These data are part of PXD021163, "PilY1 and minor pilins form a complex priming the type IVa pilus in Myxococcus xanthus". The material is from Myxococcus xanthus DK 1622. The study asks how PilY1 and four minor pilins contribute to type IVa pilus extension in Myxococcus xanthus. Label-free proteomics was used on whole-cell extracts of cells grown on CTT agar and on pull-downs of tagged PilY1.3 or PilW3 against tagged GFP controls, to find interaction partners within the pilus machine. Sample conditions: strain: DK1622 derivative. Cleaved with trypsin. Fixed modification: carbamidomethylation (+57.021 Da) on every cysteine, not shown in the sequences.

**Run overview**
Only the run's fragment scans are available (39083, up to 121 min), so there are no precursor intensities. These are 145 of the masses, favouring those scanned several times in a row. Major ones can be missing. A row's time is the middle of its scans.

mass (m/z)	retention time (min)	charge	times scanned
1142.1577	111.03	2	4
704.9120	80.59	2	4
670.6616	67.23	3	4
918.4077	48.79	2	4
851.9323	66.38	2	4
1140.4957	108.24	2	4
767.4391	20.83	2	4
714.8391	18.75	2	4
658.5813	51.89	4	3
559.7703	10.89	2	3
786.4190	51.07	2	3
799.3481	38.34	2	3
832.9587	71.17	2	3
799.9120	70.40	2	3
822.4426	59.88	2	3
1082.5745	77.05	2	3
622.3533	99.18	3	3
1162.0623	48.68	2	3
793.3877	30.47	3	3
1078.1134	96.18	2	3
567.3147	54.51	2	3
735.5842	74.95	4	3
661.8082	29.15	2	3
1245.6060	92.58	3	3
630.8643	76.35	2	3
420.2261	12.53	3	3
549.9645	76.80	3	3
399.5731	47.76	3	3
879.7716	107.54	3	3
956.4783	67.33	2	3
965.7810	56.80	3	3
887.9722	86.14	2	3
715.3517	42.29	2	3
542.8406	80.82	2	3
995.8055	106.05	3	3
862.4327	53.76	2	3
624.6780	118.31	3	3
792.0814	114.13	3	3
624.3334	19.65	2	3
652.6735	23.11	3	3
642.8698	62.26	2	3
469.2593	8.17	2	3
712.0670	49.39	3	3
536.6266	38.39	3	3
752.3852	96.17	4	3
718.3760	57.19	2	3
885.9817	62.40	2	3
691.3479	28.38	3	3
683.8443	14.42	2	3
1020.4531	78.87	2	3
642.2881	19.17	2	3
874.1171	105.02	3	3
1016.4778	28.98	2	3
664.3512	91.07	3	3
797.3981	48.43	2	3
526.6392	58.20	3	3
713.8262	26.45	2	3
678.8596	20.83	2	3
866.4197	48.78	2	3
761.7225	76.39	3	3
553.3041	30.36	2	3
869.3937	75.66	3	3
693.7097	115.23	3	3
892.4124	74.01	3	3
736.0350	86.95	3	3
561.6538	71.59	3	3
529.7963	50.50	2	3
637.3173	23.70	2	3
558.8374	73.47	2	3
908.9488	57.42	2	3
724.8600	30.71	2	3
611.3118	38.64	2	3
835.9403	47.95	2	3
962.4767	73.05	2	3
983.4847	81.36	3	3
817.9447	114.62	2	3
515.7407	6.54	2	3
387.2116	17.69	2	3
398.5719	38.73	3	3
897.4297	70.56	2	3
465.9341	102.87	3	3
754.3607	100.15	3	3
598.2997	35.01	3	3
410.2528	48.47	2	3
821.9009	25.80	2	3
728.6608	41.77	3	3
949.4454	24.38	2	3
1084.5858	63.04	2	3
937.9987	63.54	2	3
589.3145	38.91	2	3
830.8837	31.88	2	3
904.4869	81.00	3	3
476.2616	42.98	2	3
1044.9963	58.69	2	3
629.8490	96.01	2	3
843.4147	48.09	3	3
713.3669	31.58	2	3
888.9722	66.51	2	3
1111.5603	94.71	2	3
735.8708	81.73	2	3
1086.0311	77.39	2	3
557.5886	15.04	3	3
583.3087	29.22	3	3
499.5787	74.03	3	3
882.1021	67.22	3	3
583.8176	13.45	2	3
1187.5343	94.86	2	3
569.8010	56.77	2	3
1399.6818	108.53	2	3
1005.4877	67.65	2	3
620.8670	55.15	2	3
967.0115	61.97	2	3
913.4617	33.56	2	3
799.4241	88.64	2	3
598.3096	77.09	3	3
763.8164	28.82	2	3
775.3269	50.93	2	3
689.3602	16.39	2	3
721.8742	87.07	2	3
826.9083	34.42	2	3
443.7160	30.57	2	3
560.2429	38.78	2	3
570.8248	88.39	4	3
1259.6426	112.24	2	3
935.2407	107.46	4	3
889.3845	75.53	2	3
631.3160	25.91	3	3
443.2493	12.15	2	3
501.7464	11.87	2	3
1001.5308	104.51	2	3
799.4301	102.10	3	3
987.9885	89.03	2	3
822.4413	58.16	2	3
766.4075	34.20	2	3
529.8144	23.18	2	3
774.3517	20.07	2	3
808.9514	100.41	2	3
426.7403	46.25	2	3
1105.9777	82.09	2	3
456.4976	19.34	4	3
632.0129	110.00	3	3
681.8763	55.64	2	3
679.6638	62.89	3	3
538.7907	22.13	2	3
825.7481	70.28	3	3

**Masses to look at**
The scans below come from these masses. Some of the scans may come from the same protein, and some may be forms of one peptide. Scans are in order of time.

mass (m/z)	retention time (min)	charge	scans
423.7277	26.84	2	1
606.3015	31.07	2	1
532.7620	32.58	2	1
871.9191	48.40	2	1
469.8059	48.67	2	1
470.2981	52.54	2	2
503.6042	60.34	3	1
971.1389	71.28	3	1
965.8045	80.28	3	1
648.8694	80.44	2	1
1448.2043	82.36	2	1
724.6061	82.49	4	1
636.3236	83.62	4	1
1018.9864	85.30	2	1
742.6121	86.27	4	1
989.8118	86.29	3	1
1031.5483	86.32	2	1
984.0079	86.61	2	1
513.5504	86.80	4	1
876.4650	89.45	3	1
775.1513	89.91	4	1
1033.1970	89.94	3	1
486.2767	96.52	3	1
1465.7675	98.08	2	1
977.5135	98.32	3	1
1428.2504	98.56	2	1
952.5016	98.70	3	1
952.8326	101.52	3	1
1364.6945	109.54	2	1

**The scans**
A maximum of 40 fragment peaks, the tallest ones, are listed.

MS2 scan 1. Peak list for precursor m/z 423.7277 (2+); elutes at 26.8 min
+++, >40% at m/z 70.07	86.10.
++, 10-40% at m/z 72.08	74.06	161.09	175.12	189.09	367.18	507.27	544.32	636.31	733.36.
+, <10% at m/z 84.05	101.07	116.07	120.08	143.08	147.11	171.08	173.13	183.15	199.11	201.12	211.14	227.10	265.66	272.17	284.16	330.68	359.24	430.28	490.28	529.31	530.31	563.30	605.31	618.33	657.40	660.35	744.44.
Likeliest peptide: LDQAFPR (prob. 80%) / LPEGFQR (prob. 5%)
Source protein: Phytanoyl-CoA dioxygenase (MXAN_4531, Q1D3S4), if the peptide is right
Peak annotations (best match): 175.12 = y1 +R | 272.17 = y2 +P | 490.28 = y4 +AF | 618.33 = y5 +Q | 733.36 = y6 +D | 367.18 = y6^2 | 201.12 = a2 | 70.07 = imm P | 84.05 = imm Q-NH3 | 86.10 = imm L/I | 101.07 = imm Q | 120.08 = imm F
Probable second peptide in the scan: TSLNAALR (2+, m/z 423.25): 189.09 = b2 | 359.24 = y3 | 430.28 = y4 | 544.32 = y5 | 657.40 = y6 | 744.44 = y7

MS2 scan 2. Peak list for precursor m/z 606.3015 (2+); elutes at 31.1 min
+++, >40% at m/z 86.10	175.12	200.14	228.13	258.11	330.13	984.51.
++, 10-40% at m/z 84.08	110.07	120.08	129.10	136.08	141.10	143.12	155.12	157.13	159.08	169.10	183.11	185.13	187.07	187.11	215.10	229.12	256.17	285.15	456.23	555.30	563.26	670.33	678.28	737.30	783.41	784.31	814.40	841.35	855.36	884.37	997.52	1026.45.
Likeliest peptide: VDDVLN(deam)VSGHR (prob. 99%)
Source protein: Acetyl-coenzyme A synthetase (acsA, Q1D030)
Peak annotations: 175.12 = y1 +R | 456.23 = y4 +SGH | 555.30 = y5 +V | 670.33 = y6 +N(deam) | 783.41 = y7 +L | 997.52 = y9 +DV | 215.10 = b2 +VD | 330.13 = b3 +D | 187.11 = a2 | 86.10 = imm L/I | 110.07 = imm H

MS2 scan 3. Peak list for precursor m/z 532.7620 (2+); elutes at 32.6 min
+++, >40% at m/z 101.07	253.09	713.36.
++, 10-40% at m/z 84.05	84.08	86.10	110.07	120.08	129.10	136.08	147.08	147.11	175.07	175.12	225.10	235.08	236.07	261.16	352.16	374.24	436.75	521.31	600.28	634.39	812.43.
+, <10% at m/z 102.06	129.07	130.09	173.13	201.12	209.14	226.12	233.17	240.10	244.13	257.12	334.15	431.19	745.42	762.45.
Likeliest peptide: DHVIFYDR (prob. 99%)
Source protein: Uncharacterized AAA domain-containing protein ycf46 (MXAN_5695, Q1D0J0)
Peak annotations: 175.12 = y1 +R | 600.28 = y4 +FYD | 713.36 = y5 +I | 812.43 = y6 +V | 253.09 = b2 +DH | 352.16 = b3 +V | 235.08 = b2-H2O | 334.15 = b3-H2O | 225.10 = a2 | 86.10 = imm L/I | 110.07 = imm H | 120.08 = imm F | 136.08 = imm Y
Probable second peptide in the scan: SSQQIFLNK (2+, m/z 532.79): 147.11 = y1 | 175.07 = b2 | 261.16 = y2 | 374.24 = y3 | 431.19 = b4 | 521.31 = y4 | 634.39 = y5 | 762.45 = y6

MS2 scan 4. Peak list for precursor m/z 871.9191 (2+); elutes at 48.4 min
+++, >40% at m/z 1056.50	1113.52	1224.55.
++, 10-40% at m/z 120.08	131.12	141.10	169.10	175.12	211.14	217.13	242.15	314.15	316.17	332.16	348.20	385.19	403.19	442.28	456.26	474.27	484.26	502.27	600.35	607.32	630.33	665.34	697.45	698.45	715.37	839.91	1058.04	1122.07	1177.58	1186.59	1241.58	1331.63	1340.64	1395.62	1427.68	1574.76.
Likeliest peptide: APFSVQGPEDDASPVAR (prob. 99%)
Source protein: Phytanoyl-CoA dioxygenase (MXAN_4531, Q1D3S4)
Peak annotations: 175.12 = y1 +R | 442.28 = y4 +PVA | 600.35 = y6 +AS | 715.37 = y7 +D | 1056.50 = y10 +PED | 1113.52 = y11 +G | 1241.58 = y12 +Q | 1340.64 = y13 +V | 1427.68 = y14 +S | 1574.76 = y15 +F | 169.10 = b2 +AP | 316.17 = b3 +F | 502.27 = b5 +SV | 630.33 = b6 +Q | 1224.55 = y12-NH3 | 385.19 = b4-H2O | 484.26 = b5-H2O | 141.10 = a2 | 474.27 = a5 | 314.15 = int. PFS-H2O | 332.16 = int. PFS | 120.08 = imm F

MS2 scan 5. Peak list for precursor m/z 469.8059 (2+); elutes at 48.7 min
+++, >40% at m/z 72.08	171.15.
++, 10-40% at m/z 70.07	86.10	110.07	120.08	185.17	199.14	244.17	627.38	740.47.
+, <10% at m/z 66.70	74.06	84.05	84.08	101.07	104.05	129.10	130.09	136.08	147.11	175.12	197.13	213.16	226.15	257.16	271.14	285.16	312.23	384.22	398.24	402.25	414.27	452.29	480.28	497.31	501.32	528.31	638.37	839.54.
Likeliest peptide: VVLVNGLPK (prob. 99%)
Source protein: Acetyl-coenzyme A synthetase (acsA, Q1D030)
Peak annotations: 147.11 = y1 +K | 244.17 = y2 +P | 414.27 = y4 +GL | 528.31 = y5 +N | 627.38 = y6 +V | 740.47 = y7 +L | 839.54 = y8 +V | 199.14 = b2 +VV | 312.23 = b3 +L | 129.10 = y1-H2O | 130.09 = y1-NH3 | 226.15 = y2-H2O | 171.15 = a2 | 185.17 = int. VL-CO | 213.16 = int. VL | 271.14 = int. VNG | 285.16 = int. NGL | 384.22 = int. LVNG | 70.07 = imm P | 72.08 = imm V | 84.08 = imm K-NH3 | 86.10 = imm L/I

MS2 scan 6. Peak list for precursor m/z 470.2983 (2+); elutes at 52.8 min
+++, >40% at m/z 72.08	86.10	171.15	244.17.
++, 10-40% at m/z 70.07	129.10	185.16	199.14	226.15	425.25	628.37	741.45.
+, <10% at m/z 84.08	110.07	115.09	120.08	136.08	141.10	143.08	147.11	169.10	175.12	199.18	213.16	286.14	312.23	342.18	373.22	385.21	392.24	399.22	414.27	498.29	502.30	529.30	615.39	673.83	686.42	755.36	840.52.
Against scan 5, this peptide measures about 0.98 Da heavier. The peaks in common include that scan's b2, b3, y1, y2 and y4. Moved by the same mass: that scan's y5 to 529.30, y6 to 628.37, y7 to 741.45, y8 to 840.52.
Likeliest peptide: VVLVN(deam)GLPK (prob. 99%)
Source protein: Acetyl-coenzyme A synthetase (acsA, Q1D030)
Peak annotations: 147.11 = y1 +K | 244.17 = y2 +P | 414.27 = y4 +GL | 529.30 = y5 +N(deam) | 628.37 = y6 +V | 741.45 = y7 +L | 840.52 = y8 +V | 199.14 = b2 +VV | 312.23 = b3 +L | 129.10 = y1-H2O | 226.15 = y2-H2O | 171.15 = a2 | 185.16 = int. VL-CO | 213.16 = int. VL | 286.14 = int. N(deam)GL | 385.21 = int. LVN(deam)G | 70.07 = imm P | 72.08 = imm V | 84.08 = imm K-NH3 | 86.10 = imm L/I

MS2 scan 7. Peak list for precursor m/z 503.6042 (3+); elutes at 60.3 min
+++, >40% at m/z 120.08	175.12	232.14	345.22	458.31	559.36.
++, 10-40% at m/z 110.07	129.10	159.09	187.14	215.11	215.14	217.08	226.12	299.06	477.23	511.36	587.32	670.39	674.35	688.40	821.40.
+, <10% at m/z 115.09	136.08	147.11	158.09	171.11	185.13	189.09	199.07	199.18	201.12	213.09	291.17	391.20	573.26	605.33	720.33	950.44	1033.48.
Likeliest peptide: KFDLTSEETLIGR (prob. 99%)
Source protein: diguanylate cyclase (MXAN_4029, Q1D565)
Peak annotations: 175.12 = y1 +R | 232.14 = y2 +G | 345.22 = y3 +I | 458.31 = y4 +L | 559.36 = y5 +T | 688.40 = y6 +E | 391.20 = b3 +KFD | 605.33 = b5 +LT | 821.40 = b7 +SE | 950.44 = b8 +E | 158.09 = y1-NH3 | 215.11 = y2-NH3 | 670.39 = y6-H2O | 587.32 = b5-H2O | 674.35 = b6-H2O | 1033.48 = b9-H2O | 171.11 = int. IG | 187.14 = int. LT-CO | 189.09 = int. TS | 199.07 = int. SE-H2O | 215.14 = int. LT | 217.08 = int. SE | 120.08 = imm F

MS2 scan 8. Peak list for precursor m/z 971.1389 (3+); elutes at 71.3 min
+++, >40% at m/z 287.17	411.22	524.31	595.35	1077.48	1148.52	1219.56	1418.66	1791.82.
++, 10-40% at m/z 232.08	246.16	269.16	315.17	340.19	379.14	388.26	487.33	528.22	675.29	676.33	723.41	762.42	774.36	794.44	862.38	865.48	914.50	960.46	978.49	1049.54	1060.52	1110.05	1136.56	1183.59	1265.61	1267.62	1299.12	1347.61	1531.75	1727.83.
Likeliest peptide: GTGVCAFVTVKPDWQESASEQM(ox)VGALK (prob. 99%)
Source protein: Acetyl-coenzyme A synthetase (acsA, Q1D030)
Peak annotations: 388.26 = y4 | 487.33 = y5 +V | 762.42 = y7 +QM(ox) | 978.49 = y9 +SE | 1049.54 = y10 +A | 1136.56 = y11 +S | 1265.61 = y12 +E | 1791.82 = y16 | 960.46 = y17^2 +K | 1060.52 = y19^2 +TV | 1110.05 = y20^2 +V | 1183.59 = y21^2 +F | 1299.12 = y23^2 +CA | 315.17 = b4 | 914.50 = y9-CH4SO | 1727.83 = y16-CH4SO | 528.22 = b6-H2O | 675.29 = b7-H2O | 774.36 = b8-H2O | 287.17 = a4 | 379.14 = int. CAF

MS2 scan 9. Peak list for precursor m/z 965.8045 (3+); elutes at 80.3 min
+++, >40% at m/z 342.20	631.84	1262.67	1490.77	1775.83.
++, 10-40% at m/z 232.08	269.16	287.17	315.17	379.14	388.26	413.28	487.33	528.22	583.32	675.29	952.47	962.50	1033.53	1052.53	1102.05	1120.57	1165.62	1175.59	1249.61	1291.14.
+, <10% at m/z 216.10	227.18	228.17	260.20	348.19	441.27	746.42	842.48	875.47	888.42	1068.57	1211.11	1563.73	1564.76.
Compared with scan 8, this peptide measures about 16.00 Da lighter. Recurring here: scan 8's b4, y4 and y5. Shifted by that mass, divided by the ion's charge: that scan's y7 to 746.42, y9 to 962.50, y10 to 1033.53, y12 to 1249.61, y17^2 to 952.47.
Likeliest peptide: GTGVCAFVTVKPDWQESASEQMVGALK (prob. 99%)
Source protein: Acetyl-coenzyme A synthetase (acsA, Q1D030)
Peak annotations: 260.20 = y2 +LK | 388.26 = y4 +GA | 487.33 = y5 +V | 746.42 = y7 +QM | 875.47 = y8 +E | 962.50 = y9 +S | 1033.53 = y10 +A | 1249.61 = y12 +ES | 1563.73 = y14 +WQ | 952.47 = y17^2 +KPD | 1052.53 = y19^2 +TV | 1102.05 = y20^2 +V | 1175.59 = y21^2 +F | 1211.11 = y22^2 +A | 1291.14 = y23^2 +C | 216.10 = b3 +GTG | 315.17 = b4 +V | 1120.57 = b11 | 1775.83 = b16 | 888.42 = b16^2 | 528.22 = b6-H2O | 675.29 = b7-H2O | 287.17 = a4 | 228.17 = int. VK | 232.08 = int. CA | 348.19 = int. FVT | 379.14 = int. CAF
Probable second peptide in the scan: LLDVPMPPPEPVSSPSLR (2+, m/z 966.02): 227.18 = b2 | 342.20 = b3 | 441.27 = b4 | 842.48 = y8 | 1068.57 = y10 | 1165.62 = y11 | 1262.67 = y12 | 1490.77 = y14

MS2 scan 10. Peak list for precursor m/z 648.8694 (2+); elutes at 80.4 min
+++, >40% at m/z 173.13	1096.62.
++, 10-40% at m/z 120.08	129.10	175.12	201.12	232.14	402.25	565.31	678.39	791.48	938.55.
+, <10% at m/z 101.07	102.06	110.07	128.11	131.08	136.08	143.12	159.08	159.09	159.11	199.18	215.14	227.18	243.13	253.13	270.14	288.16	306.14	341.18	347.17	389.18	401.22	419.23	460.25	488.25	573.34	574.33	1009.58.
Likeliest peptide: TVSAFLLYGAVR (prob. 99%)
Source protein: Uncharacterized AAA domain-containing protein ycf46 (MXAN_5695, Q1D0J0)
Peak annotations: 175.12 = y1 +R | 402.25 = y4 +GAV | 565.31 = y5 +Y | 678.39 = y6 +L | 791.48 = y7 +L | 938.55 = y8 +F | 1009.58 = y9 +A | 1096.62 = y10 +S | 201.12 = b2 +TV | 288.16 = b3 +S | 270.14 = b3-H2O | 341.18 = b4-H2O | 488.25 = b5-H2O | 173.13 = a2 | 131.08 = int. SA-CO | 159.08 = int. SA | 199.18 = int. LL-CO | 227.18 = int. LL | 306.14 = int. SAF | 419.23 = int. SAFL | 120.08 = imm F | 136.08 = imm Y

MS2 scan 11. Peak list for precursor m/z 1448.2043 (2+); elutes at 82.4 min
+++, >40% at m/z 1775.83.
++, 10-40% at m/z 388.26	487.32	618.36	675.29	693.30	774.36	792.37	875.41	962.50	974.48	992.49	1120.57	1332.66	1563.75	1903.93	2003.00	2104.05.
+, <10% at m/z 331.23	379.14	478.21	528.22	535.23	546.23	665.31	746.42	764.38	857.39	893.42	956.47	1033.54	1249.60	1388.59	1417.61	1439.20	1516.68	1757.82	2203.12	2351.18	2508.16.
The same neutral mass as scan 9, at another charge, but 2 min later. The peaks in common include that scan's b16, y4, y5, y7, y9, y10, y12 and y14.
Likeliest peptide: GTGVCAFVTVKPDWQESASEQMVGALK (prob. 99%)
Source protein: Acetyl-coenzyme A synthetase (acsA, Q1D030)
Peak annotations: 331.23 = y3 +ALK | 388.26 = y4 +G | 487.32 = y5 +V | 618.36 = y6 +M | 746.42 = y7 +Q | 962.50 = y9 +SE | 1033.54 = y10 +A | 1249.60 = y12 +ES | 1563.75 = y14 +WQ | 1903.93 = y17 +KPD | 2003.00 = y18 +V | 2104.05 = y19 +T | 2203.12 = y20 +V | 546.23 = b6 | 693.30 = b7 +F | 792.37 = b8 +V | 893.42 = b9 +T | 992.49 = b10 +V | 1120.57 = b11 +K | 1332.66 = b13 +PD | 1775.83 = b16 +WQE | 2508.16 = b23 | 528.22 = b6-H2O | 675.29 = b7-H2O | 774.36 = b8-H2O | 875.41 = b9-H2O | 974.48 = b10-H2O | 1757.82 = b16-H2O | 665.31 = a7 | 1439.20 = precursor-H2O^2 | 379.14 = int. CAF | 478.21 = int. VCAF

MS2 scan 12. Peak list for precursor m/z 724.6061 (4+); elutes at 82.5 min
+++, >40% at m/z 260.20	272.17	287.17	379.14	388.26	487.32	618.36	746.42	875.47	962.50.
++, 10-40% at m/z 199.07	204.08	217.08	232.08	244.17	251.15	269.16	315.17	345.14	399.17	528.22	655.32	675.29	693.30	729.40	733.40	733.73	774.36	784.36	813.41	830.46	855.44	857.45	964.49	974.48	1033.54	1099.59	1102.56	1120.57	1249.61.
Same neutral mass as scan 11, in a different charge state and at about the same time. The peaks in common include that scan's b7, y4, y5, y6, y7, y9, y10 and y12.
Likeliest peptide: GTGVCAFVTVKPDWQESASEQMVGALK (prob. 90%)
Source protein: Acetyl-coenzyme A synthetase (acsA, Q1D030)
Peak annotations: 260.20 = y2 +LK | 388.26 = y4 +GA | 487.32 = y5 +V | 244.17 = y5^2 | 618.36 = y6 +M | 746.42 = y7 +Q | 875.47 = y8 +E | 962.50 = y9 +S | 1033.54 = y10 +A | 1249.61 = y12 +ES | 315.17 = b4 | 693.30 = b7 +CAF | 729.40 = y7-NH3 | 528.22 = b6-H2O | 675.29 = b7-H2O | 774.36 = b8-H2O | 974.48 = b10-H2O | 287.17 = a4 | 199.07 = int. ES-H2O | 204.08 = int. CA-CO | 217.08 = int. ES | 232.08 = int. CA | 345.14 = int. QES | 379.14 = int. CAF | 399.17 = int. PDW

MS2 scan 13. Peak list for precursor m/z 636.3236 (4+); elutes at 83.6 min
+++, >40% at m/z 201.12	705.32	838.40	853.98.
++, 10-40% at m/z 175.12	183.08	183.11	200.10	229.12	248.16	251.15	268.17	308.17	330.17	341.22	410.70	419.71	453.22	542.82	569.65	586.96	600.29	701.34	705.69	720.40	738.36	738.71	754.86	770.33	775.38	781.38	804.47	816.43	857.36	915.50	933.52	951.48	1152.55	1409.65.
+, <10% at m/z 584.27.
Likeliest peptide: SLEVGQGLHIVPCNSIHTFFMR (prob. 99%)
Source protein: DUF192 domain-containing protein (MXAN_2045, Q1DAP9)
Peak annotations: 175.12 = y1 +R | 453.22 = y3 +FM | 600.29 = y4 +F | 701.34 = y5 +T | 838.40 = y6 +H | 419.71 = y6^2 | 951.48 = y7 +I | 1152.55 = y9 +NS | 1409.65 = y11 +PC | 705.32 = y11^2 | 754.86 = y12^2 +V | 586.96 = y14^3 +HI | 201.12 = b2 +SL | 330.17 = b3 +E | 410.70 = y6-H2O^2 | 183.11 = b2-H2O | 229.12 = int. EV | 251.15 = int. LH | 308.17 = int. GLH

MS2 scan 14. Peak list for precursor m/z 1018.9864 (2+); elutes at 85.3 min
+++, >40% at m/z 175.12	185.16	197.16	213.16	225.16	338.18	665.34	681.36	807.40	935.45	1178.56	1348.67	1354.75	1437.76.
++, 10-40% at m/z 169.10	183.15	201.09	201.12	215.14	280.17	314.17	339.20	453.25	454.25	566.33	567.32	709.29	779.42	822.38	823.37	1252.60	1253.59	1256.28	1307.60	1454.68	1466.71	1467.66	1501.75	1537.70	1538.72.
Likeliest peptide: YEDAPLGLGWQGPSLDYR (prob. 90%)
Source protein: Phytanoyl-CoA dioxygenase (MXAN_3973, Q1D5C0)
Peak annotations: 175.12 = y1 +R | 338.18 = y2 +Y | 807.40 = y7 | 935.45 = y8 +Q | 1178.56 = y10 +GW | 1348.67 = y12 +GL | 339.20 = int. APLG

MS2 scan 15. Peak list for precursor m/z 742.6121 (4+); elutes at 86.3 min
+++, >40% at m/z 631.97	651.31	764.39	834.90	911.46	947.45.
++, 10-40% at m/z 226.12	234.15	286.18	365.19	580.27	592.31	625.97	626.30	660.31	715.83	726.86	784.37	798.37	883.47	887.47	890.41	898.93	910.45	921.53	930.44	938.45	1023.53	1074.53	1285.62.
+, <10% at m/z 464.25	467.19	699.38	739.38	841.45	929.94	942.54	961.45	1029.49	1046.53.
Likeliest peptide: AEEHLALFYPQTDAERDELFQVMSK (prob. 99%)
Source protein: Uncharacterized AAA domain-containing protein ycf46 (MXAN_5695, Q1D0J0)
Peak annotations: 234.15 = y2 +SK | 365.19 = y3 +M | 464.25 = y4 +V | 592.31 = y5 +Q | 739.38 = y6 +F | 726.86 = y12^2 | 784.37 = y13^2 +D | 834.90 = y14^2 +T | 898.93 = y15^2 +Q | 947.45 = y16^2 +P | 631.97 = y16^3 | 467.19 = b4 | 580.27 = b5 +L | 651.31 = b6 +A | 764.39 = b7 +L | 911.46 = b8 +F | 1074.53 = b9 +Y | 890.41 = y15-NH3^2 | 938.45 = y16-H2O^2 | 883.47 = a8 | 1046.53 = a9 | 226.12 = int. PQ

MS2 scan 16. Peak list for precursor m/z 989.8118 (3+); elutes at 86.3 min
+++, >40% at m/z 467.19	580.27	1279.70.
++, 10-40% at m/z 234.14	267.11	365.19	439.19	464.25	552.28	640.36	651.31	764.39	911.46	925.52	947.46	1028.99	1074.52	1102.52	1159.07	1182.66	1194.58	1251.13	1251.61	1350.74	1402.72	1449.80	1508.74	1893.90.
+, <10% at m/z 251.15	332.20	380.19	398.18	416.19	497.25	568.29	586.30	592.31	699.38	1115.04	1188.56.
The same neutral mass as scan 15, at another charge and at about the same time. Shared peaks include that scan's b7, b8, b9, y2, y3, y4, y5 and y16^2.
Likeliest peptide: AEEHLALFYPQTDAERDELFQVMSK (prob. 99%)
Source protein: Uncharacterized AAA domain-containing protein ycf46 (MXAN_5695, Q1D0J0)
Peak annotations: 234.14 = y2 +SK | 365.19 = y3 +M | 464.25 = y4 +V | 592.31 = y5 +Q | 1893.90 = y16 | 947.46 = y16^2 | 1028.99 = y17^2 +Y | 1102.52 = y18^2 +F | 1159.07 = y19^2 +L | 1194.58 = y20^2 +A | 1251.13 = y21^2 +L | 467.19 = b4 | 580.27 = b5 +L | 651.31 = b6 +A | 764.39 = b7 +L | 911.46 = b8 +F | 1074.52 = b9 +Y | 586.30 = b10^2 +P | 1188.56 = b20^2 | 439.19 = a4 | 552.28 = a5 | 251.15 = int. HL | 267.11 = int. EH | 332.20 = int. ALF | 380.19 = int. EHL

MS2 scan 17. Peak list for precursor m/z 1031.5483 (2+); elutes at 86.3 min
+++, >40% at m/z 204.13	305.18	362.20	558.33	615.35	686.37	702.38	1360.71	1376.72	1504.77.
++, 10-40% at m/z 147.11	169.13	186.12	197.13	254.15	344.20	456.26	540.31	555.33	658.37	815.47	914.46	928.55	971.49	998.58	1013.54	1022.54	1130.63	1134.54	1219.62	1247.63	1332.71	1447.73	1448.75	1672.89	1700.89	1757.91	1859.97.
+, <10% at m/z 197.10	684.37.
Likeliest peptide: GRLEVMPMGYLLSGPVGTGK (prob. 99%)
Source protein: Uncharacterized AAA domain-containing protein ycf46 (MXAN_5695, Q1D0J0)
Peak annotations: 147.11 = y1 +K | 204.13 = y2 +G | 305.18 = y3 +T | 362.20 = y4 +G | 558.33 = y6 +PV | 615.35 = y7 +G | 702.38 = y8 +S | 815.47 = y9 +L | 928.55 = y10 +L | 1376.72 = y14 | 456.26 = b4 | 555.33 = b5 +V | 686.37 = b6 +M | 914.46 = b8 +PM | 971.49 = b9 +G | 1134.54 = b10 +Y | 1247.63 = b11 +L | 1360.71 = b12 +L | 1447.73 = b13 +S | 1504.77 = b14 +G | 1700.89 = b16 +PV | 1757.91 = b17 +G | 186.12 = y2-H2O | 344.20 = y4-H2O | 540.31 = y6-H2O | 684.37 = y8-H2O | 1130.63 = y12-H2O | 197.10 = b2-NH3 | 658.37 = a6 | 1332.71 = a12 | 1672.89 = a16 | 1022.54 = precursor-H2O^2 | 169.13 = int. PV-CO | 197.13 = int. PV | 254.15 = int. GPV

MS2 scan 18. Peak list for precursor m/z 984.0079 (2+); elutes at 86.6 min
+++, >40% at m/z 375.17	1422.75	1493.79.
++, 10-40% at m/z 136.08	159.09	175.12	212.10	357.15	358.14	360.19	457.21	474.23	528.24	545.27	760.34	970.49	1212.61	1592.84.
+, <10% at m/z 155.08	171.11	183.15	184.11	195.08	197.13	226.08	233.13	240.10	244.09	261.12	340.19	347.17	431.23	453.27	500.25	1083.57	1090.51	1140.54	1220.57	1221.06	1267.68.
Likeliest peptide: NPYVAPIELPLPTEEER (prob. 99%)
Source protein: Uncharacterized AAA domain-containing protein ycf46 (MXAN_5695, Q1D0J0)
Peak annotations: 175.12 = y1 +R | 760.34 = y6 | 970.49 = y8 +PL | 1083.57 = y9 +L | 1212.61 = y10 +E | 1422.75 = y12 +PI | 1493.79 = y13 +A | 1592.84 = y14 +V | 212.10 = b2 +NP | 375.17 = b3 +Y | 474.23 = b4 +V | 545.27 = b5 +A | 195.08 = b2-NH3 | 357.15 = b3-H2O | 358.14 = b3-NH3 | 457.21 = b4-NH3 | 528.24 = b5-NH3 | 184.11 = a2 | 347.17 = a3 | 171.11 = int. VA | 233.13 = int. PY-CO | 261.12 = int. PY | 340.19 = int. PIE | 360.19 = int. PYV | 431.23 = int. PYVA | 453.27 = int. PIEL | 136.08 = imm Y

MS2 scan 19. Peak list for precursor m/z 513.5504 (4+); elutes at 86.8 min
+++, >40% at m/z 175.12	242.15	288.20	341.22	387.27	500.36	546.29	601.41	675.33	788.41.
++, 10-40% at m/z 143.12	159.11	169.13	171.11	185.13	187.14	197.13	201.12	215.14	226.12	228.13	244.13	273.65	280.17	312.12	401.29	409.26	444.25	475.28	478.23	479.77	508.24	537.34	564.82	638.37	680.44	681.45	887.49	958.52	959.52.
Likeliest peptide: QVIPVTVSVGLAVLEPHHR (prob. 99%)
Source protein: diguanylate cyclase (MXAN_4029, Q1D565)
Peak annotations: 175.12 = y1 +R | 546.29 = y4 +PHH | 273.65 = y4^2 | 675.33 = y5 +E | 788.41 = y6 +L | 887.49 = y7 +V | 444.25 = y7^2 | 958.52 = y8 +A | 479.77 = y8^2 | 564.82 = y10^2 +GL | 228.13 = b2 +QV | 341.22 = b3 +I | 537.34 = b5 +PV | 226.12 = int. SVG-H2O | 242.15 = int. GLA | 244.13 = int. SVG | 959.52 = y8 isotope

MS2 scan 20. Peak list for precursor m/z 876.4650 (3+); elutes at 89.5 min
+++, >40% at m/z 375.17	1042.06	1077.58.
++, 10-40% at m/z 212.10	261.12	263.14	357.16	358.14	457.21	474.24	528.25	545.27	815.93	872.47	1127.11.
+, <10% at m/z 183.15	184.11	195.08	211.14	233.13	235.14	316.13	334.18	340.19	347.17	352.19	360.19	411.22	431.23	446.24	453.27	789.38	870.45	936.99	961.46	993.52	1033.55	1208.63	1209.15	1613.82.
Relative to scan 18, the neutral mass is about 660.37 Da heavier. The peaks in common include scan 18's b2, b3, b4 and b5.
Likeliest peptide: NPYVAPIELPLPTEEERLEYVR (prob. 90%)
Source protein: Uncharacterized AAA domain-containing protein ycf46 (MXAN_5695, Q1D0J0)
Peak annotations: 340.19 = y5^2 | 815.93 = y13^2 | 872.47 = y14^2 +L | 936.99 = y15^2 +E | 993.52 = y16^2 +I | 1042.06 = y17^2 +P | 1077.58 = y18^2 +A | 1127.11 = y19^2 +V | 1208.63 = y20^2 +Y | 212.10 = b2 +NP | 375.17 = b3 +Y | 474.24 = b4 +V | 545.27 = b5 +A | 1613.82 = y13-NH3 | 1033.55 = y17-NH3^2 | 195.08 = b2-NH3 | 357.16 = b3-H2O | 358.14 = b3-NH3 | 457.21 = b4-NH3 | 528.25 = b5-NH3 | 184.11 = a2 | 347.17 = a3 | 446.24 = a4 | 870.45 = precursor-H2O^3 | 183.15 = int. PI-CO | 211.14 = int. PI | 233.13 = int. PY-CO | 235.14 = int. YV-CO | 261.12 = int. PY | 263.14 = int. YV | 334.18 = int. YVA | 360.19 = int. PYV | 411.22 = int. APIE | 431.23 = int. PYVA | 453.27 = int. PIEL

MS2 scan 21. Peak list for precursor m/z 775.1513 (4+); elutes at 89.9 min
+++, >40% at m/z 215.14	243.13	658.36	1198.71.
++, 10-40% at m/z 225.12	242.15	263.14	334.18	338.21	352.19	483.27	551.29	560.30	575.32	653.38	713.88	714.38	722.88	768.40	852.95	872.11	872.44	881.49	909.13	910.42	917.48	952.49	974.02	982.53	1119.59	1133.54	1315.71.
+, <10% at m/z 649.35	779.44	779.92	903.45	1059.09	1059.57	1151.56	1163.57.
Likeliest peptide: EIIQAECHGLLEFIEPVHTLDAVAGHAK (prob. 99%)
Source protein: Uncharacterized AAA domain-containing protein ycf46 (MXAN_5695, Q1D0J0)
Peak annotations: 483.27 = y5 | 653.38 = y7 +AV | 768.40 = y8 +D | 881.49 = y9 +L | 982.53 = y10 +T | 1119.59 = y11 +H | 560.30 = y11^2 | 1315.71 = y13 +PV | 658.36 = y13^2 | 722.88 = y14^2 +E | 852.95 = y16^2 +FI | 917.48 = y17^2 +E | 974.02 = y18^2 +L | 1059.09 = y20^2 +GL | 872.11 = y24^3 | 952.49 = y26^3 +IQ | 243.13 = b2 +EI | 1151.56 = b10 | 872.44 = b23^3 | 551.29 = y11-H2O^2 | 649.35 = y13-H2O^2 | 713.88 = y14-H2O^2 | 714.38 = y14-NH3^2 | 225.12 = b2-H2O | 338.21 = b3-H2O | 1133.54 = b10-H2O | 215.14 = a2 | 242.15 = int. IQ

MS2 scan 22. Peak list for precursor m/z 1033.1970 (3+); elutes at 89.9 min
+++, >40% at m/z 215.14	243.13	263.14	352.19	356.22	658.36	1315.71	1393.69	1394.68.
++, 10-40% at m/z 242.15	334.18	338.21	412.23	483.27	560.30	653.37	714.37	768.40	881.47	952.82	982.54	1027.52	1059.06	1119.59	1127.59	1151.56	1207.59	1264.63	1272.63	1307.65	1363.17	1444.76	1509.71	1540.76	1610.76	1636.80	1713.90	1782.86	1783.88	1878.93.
Same neutral mass as scan 21, at another charge and at about the same time. Recurring here: that scan's y8, y9, y10, y11, y11^2, y13, y13^2 and y20^2.
Likeliest peptide: EIIQAECHGLLEFIEPVHTLDAVAGHAK (prob. 99%)
Source protein: Uncharacterized AAA domain-containing protein ycf46 (MXAN_5695, Q1D0J0)
Peak annotations: 412.23 = y4 | 483.27 = y5 +A | 653.37 = y7 +AV | 768.40 = y8 +D | 881.47 = y9 +L | 982.54 = y10 +T | 1119.59 = y11 +H | 560.30 = y11^2 | 1315.71 = y13 +PV | 658.36 = y13^2 | 1444.76 = y14 +E | 1059.06 = y20^2 | 1127.59 = y21^2 +H | 1307.65 = y24^2 +AEC | 243.13 = b2 +EI | 356.22 = b3 +I | 1151.56 = b10 | 1264.63 = b11 +L | 1393.69 = b12 +E | 1540.76 = b13 +F | 1782.86 = b15 +IE | 714.37 = y14-NH3^2 | 338.21 = b3-H2O | 1636.80 = b14-NH3 | 1363.17 = b25-H2O^2 | 215.14 = a2 | 1027.52 = precursor-NH3^3 | 242.15 = int. IQ

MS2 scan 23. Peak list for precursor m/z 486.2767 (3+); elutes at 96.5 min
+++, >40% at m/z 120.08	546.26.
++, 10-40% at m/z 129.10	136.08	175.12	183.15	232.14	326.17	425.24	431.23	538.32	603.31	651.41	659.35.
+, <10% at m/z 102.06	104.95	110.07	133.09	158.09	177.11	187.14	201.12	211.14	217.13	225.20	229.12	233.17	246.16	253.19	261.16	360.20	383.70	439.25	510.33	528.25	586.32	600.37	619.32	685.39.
Likeliest peptide: IPIDVLFLDAQGR (prob. 99%)
Source protein: DUF192 domain-containing protein (MXAN_2045, Q1DAP9)
Peak annotations: 175.12 = y1 +R | 232.14 = y2 +G | 360.20 = y3 +Q | 431.23 = y4 +A | 546.26 = y5 +D | 659.35 = y6 +L | 211.14 = b2 +IP | 439.25 = b4 +ID | 538.32 = b5 +V | 651.41 = b6 +L | 158.09 = y1-NH3 | 528.25 = y5-H2O | 183.15 = a2 | 510.33 = a5 | 201.12 = int. ID-CO | 229.12 = int. ID | 233.17 = int. LF-CO | 261.16 = int. LF | 326.17 = int. PID | 425.24 = int. PIDV | 685.39 = int. PIDVLF | 120.08 = imm F

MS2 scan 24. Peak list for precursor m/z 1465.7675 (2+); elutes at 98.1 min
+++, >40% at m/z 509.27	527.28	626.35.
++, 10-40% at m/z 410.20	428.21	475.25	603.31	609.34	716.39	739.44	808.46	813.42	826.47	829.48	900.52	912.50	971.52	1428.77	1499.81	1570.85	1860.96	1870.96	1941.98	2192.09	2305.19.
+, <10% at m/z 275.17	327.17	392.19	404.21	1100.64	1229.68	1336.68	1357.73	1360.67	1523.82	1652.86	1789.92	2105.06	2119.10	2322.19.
Likeliest peptide: LGTAEVESALVAHEAVAEAAVVGFPHDLK (prob. 90%)
Source protein: Acetyl-coenzyme A synthetase (acsA, Q1D030)
Peak annotations: 609.34 = y5 | 813.42 = y7 +GF | 912.50 = y8 +V | 1523.82 = y15 | 1652.86 = y16 +E | 1789.92 = y17 +H | 1860.96 = y18 +A | 2322.19 = b24 | 1336.68 = y13-NH3

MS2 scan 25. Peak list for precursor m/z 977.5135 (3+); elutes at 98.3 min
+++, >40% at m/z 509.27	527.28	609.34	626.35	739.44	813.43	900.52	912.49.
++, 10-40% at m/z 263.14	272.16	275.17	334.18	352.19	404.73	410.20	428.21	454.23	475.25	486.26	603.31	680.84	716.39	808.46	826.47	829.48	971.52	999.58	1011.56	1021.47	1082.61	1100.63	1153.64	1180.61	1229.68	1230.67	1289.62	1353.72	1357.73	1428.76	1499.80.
The same neutral mass as scan 24, at another charge and at about the same time. The peaks in common include scan 24's y5, y7 and y8.
Likeliest peptide: LGTAEVESALVAHEAVAEAAVVGFPHDLK (prob. 90%)
Source protein: Acetyl-coenzyme A synthetase (acsA, Q1D030)
Peak annotations: 609.34 = y5 | 813.43 = y7 +GF | 912.49 = y8 +V | 1011.56 = y9 +V | 1082.61 = y10 +A | 1153.64 = y11 +A | 1353.72 = y13 +AE | 1180.61 = y23^2 | 272.16 = b3 +LGT | 971.52 = b10 | 454.23 = b5-H2O

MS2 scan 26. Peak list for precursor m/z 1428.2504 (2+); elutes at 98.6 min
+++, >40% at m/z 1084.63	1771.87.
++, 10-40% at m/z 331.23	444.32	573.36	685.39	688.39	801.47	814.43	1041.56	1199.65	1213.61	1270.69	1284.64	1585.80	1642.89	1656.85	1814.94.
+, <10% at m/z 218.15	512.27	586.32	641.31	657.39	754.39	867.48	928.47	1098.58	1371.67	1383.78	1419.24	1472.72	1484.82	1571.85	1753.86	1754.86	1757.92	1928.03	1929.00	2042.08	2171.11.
Likeliest peptide: KIASGEVENLGDASTLADPSVLDELLAK (prob. 99%)
Source protein: Acetyl-coenzyme A synthetase (acsA, Q1D030)
Peak annotations: 218.15 = y2 +AK | 331.23 = y3 +L | 444.32 = y4 +L | 573.36 = y5 +E | 688.39 = y6 +D | 801.47 = y7 +L | 1084.63 = y10 +PSV | 1199.65 = y11 +D | 1270.69 = y12 +A | 1383.78 = y13 +L | 1484.82 = y14 +T | 1571.85 = y15 +S | 1642.89 = y16 +A | 1757.92 = y17 +D | 1814.94 = y18 +G | 1928.03 = y19 +L | 2042.08 = y20 +N | 2171.11 = y21 +E | 586.32 = b6 | 685.39 = b7 +V | 814.43 = b8 +E | 928.47 = b9 +N | 1041.56 = b10 +L | 1098.58 = b11 +G | 1213.61 = b12 +D | 1284.64 = b13 +A | 1371.67 = b14 +S | 1472.72 = b15 +T | 1585.80 = b16 +L | 1656.85 = b17 +A | 1771.87 = b18 +D | 1753.86 = b18-H2O | 1754.86 = b18-NH3 | 657.39 = a7 | 1419.24 = precursor-H2O^2 | 512.27 = int. PSVLD | 641.31 = int. PSVLDE

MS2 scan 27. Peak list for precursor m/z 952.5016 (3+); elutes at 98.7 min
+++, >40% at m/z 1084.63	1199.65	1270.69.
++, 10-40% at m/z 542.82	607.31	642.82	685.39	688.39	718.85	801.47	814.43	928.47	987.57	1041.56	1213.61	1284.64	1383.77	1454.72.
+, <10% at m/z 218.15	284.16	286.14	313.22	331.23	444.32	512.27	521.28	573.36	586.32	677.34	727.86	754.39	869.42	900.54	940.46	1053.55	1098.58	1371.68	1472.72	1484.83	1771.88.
Same neutral mass as scan 26, in a different charge state and at about the same time. Shared peaks include that scan's y5, y6, y7, y10, y11, y12, y13 and y14.
Likeliest peptide: KIASGEVENLGDASTLADPSVLDELLAK (prob. 99%)
Source protein: Acetyl-coenzyme A synthetase (acsA, Q1D030)
Peak annotations: 218.15 = y2 +AK | 331.23 = y3 +L | 444.32 = y4 +L | 573.36 = y5 +E | 688.39 = y6 +D | 801.47 = y7 +L | 900.54 = y8 +V | 987.57 = y9 +S | 1084.63 = y10 +P | 542.82 = y10^2 | 1199.65 = y11 +D | 1270.69 = y12 +A | 1383.77 = y13 +L | 1484.83 = y14 +T | 313.22 = b3 +KIA | 586.32 = b6 +SGE | 685.39 = b7 +V | 814.43 = b8 +E | 928.47 = b9 +N | 1041.56 = b10 +L | 521.28 = b10^2 | 1098.58 = b11 +G | 1213.61 = b12 +D | 607.31 = b12^2 | 1284.64 = b13 +A | 642.82 = b13^2 | 1371.68 = b14 +S | 1472.72 = b15 +T | 1771.88 = b18 +LAD | 512.27 = b10-H2O^2 | 677.34 = b14-H2O^2 | 1454.72 = b15-H2O | 727.86 = b15-H2O^2 | 284.16 = int. PSV | 286.14 = int. GEV

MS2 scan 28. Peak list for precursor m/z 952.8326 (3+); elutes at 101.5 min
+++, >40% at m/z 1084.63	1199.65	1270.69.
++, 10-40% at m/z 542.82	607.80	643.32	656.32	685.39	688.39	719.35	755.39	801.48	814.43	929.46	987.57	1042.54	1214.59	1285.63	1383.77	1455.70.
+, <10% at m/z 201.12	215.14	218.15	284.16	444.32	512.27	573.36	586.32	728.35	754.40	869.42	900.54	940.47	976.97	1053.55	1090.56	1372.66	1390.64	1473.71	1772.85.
Compared with scan 26, the neutral mass is about 0.99 Da heavier. The peaks in common include scan 26's y4, y5, y6, y7, y10, y11, y12 and y13. Moved by the same mass: that scan's b9 to 929.46, b10 to 1042.54, b12 to 1214.59, b13 to 1285.63, b14 to 1372.66.
Likeliest peptide: KIASGEVEN(deam)LGDASTLADPSVLDELLAK (prob. 99%)
Source protein: Acetyl-coenzyme A synthetase (acsA, Q1D030)
Peak annotations: 218.15 = y2 +AK | 444.32 = y4 +LL | 573.36 = y5 +E | 688.39 = y6 +D | 801.48 = y7 +L | 900.54 = y8 +V | 987.57 = y9 +S | 1084.63 = y10 +P | 542.82 = y10^2 | 1199.65 = y11 +D | 1270.69 = y12 +A | 1383.77 = y13 +L | 586.32 = b6 | 685.39 = b7 +V | 814.43 = b8 +E | 929.46 = b9 +N(deam) | 1042.54 = b10 +L | 1214.59 = b12 +GD | 607.80 = b12^2 | 1285.63 = b13 +A | 643.32 = b13^2 | 1372.66 = b14 +S | 1473.71 = b15 +T | 1772.85 = b18 +LAD | 201.12 = y2-NH3 | 1455.70 = b15-H2O | 728.35 = b15-H2O^2 | 215.14 = int. TL | 284.16 = int. PSV | 512.27 = int. PSVLD

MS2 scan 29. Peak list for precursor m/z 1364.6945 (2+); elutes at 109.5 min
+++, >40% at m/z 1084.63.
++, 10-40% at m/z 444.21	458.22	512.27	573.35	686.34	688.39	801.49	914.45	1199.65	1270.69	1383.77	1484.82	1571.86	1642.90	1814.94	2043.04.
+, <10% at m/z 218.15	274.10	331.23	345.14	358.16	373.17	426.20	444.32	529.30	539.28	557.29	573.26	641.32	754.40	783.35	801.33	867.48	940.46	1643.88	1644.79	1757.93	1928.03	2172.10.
Relative to scan 28, this peptide measures about 128.10 Da lighter. Shared peaks include scan 28's y2, y4, y6, y10, y11, y12 and y13. Moved by the same mass: scan 28's b6 to 458.22 (b5 here), b7 to 557.29 (b6 here), b8 to 686.34 (b7 here), b10 to 914.45 (b9 here).
Likeliest peptide: IASGEVEN(deam)LGDASTLADPSVLDELLAK (prob. 98%)
Source protein: Acetyl-coenzyme A synthetase (acsA, Q1D030)
Peak annotations: 218.15 = y2 +AK | 331.23 = y3 +L | 444.32 = y4 +L | 688.39 = y6 +DE | 1084.63 = y10 | 1199.65 = y11 +D | 1270.69 = y12 +A | 1383.77 = y13 +L | 1484.82 = y14 +T | 1571.86 = y15 +S | 1642.90 = y16 +A | 1757.93 = y17 +D | 1814.94 = y18 +G | 1928.03 = y19 +L | 2043.04 = y20 +N(deam) | 2172.10 = y21 +E | 458.22 = b5 | 557.29 = b6 +V | 686.34 = b7 +E | 914.45 = b9 +N(deam)L | 539.28 = b6-H2O | 783.35 = b8-H2O | 529.30 = a6 | 274.10 = int. SGE | 345.14 = int. ASGE | 358.16 = int. EVE | 373.17 = int. SGEV | 512.27 = int. PSVLD | 641.32 = int. PSVLDE

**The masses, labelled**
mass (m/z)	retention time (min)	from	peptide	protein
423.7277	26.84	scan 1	LDQAFPR (uncertain)	Phytanoyl-CoA dioxygenase (Q1D3S4), if the peptide is right
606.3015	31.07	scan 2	VDDVLN(deam)VSGHR	acsA
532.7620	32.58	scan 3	DHVIFYDR	Uncharacterized AAA domain-containing protein ycf46 (Q1D0J0)
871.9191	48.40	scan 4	APFSVQGPEDDASPVAR	Phytanoyl-CoA dioxygenase (Q1D3S4)
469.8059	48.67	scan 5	VVLVNGLPK	acsA
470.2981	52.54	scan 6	VVLVN(deam)GLPK	acsA
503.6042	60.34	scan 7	KFDLTSEETLIGR	diguanylate cyclase (Q1D565)
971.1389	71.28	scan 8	GTGVCAFVTVKPDWQESASEQM(ox)VGALK	acsA
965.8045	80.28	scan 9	GTGVCAFVTVKPDWQESASEQMVGALK	acsA
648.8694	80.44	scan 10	TVSAFLLYGAVR	Uncharacterized AAA domain-containing protein ycf46 (Q1D0J0)
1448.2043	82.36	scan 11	GTGVCAFVTVKPDWQESASEQMVGALK	acsA
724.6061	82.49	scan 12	GTGVCAFVTVKPDWQESASEQMVGALK	acsA
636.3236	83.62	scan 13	SLEVGQGLHIVPCNSIHTFFMR	DUF192 domain-containing protein (Q1DAP9)
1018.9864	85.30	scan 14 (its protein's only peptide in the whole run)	YEDAPLGLGWQGPSLDYR	Phytanoyl-CoA dioxygenase (Q1D5C0) (rests on one peptide)
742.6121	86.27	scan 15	AEEHLALFYPQTDAERDELFQVMSK	Uncharacterized AAA domain-containing protein ycf46 (Q1D0J0)
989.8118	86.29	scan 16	AEEHLALFYPQTDAERDELFQVMSK	Uncharacterized AAA domain-containing protein ycf46 (Q1D0J0)
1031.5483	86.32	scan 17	GRLEVMPMGYLLSGPVGTGK	Uncharacterized AAA domain-containing protein ycf46 (Q1D0J0)
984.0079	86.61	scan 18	NPYVAPIELPLPTEEER	Uncharacterized AAA domain-containing protein ycf46 (Q1D0J0)
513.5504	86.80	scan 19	QVIPVTVSVGLAVLEPHHR	diguanylate cyclase (Q1D565)
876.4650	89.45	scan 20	NPYVAPIELPLPTEEERLEYVR	Uncharacterized AAA domain-containing protein ycf46 (Q1D0J0)
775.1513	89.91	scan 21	EIIQAECHGLLEFIEPVHTLDAVAGHAK	Uncharacterized AAA domain-containing protein ycf46 (Q1D0J0)
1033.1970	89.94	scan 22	EIIQAECHGLLEFIEPVHTLDAVAGHAK	Uncharacterized AAA domain-containing protein ycf46 (Q1D0J0)
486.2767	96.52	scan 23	IPIDVLFLDAQGR	DUF192 domain-containing protein (Q1DAP9)
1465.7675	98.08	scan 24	LGTAEVESALVAHEAVAEAAVVGFPHDLK	acsA
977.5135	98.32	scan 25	LGTAEVESALVAHEAVAEAAVVGFPHDLK	acsA
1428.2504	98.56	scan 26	KIASGEVENLGDASTLADPSVLDELLAK	acsA
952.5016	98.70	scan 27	KIASGEVENLGDASTLADPSVLDELLAK	acsA
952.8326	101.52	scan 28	KIASGEVEN(deam)LGDASTLADPSVLDELLAK	acsA
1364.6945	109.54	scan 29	IASGEVEN(deam)LGDASTLADPSVLDELLAK	acsA

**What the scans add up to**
- Scans 2, 5, 6, 8, 9, 11, 12, 24, 25, 26, 27, 28 and 29: 6 peptides of Acetyl-coenzyme A synthetase (acsA, Q1D030). These scans cover residues 516-582, 598-606 and 619-646 of its 654 residues.
- Scans 3, 10, 15, 16, 17, 18, 20, 21 and 22: 7 peptides of Uncharacterized AAA domain-containing protein ycf46 (MXAN_5695, Q1D0J0). These scans cover residues 31-42, 72-79, 201-222, 278-305, 320-339 and 450-474 of its 585 residues.
- Scans 7 and 19: 2 peptides of diguanylate cyclase (MXAN_4029, Q1D565). These scans cover residues 35-47 and 247-265 of its 291 residues.
- Scans 13 and 23: 2 peptides of DUF192 domain-containing protein (MXAN_2045, Q1DAP9). These scans cover residues 36-70 of its 118 residues.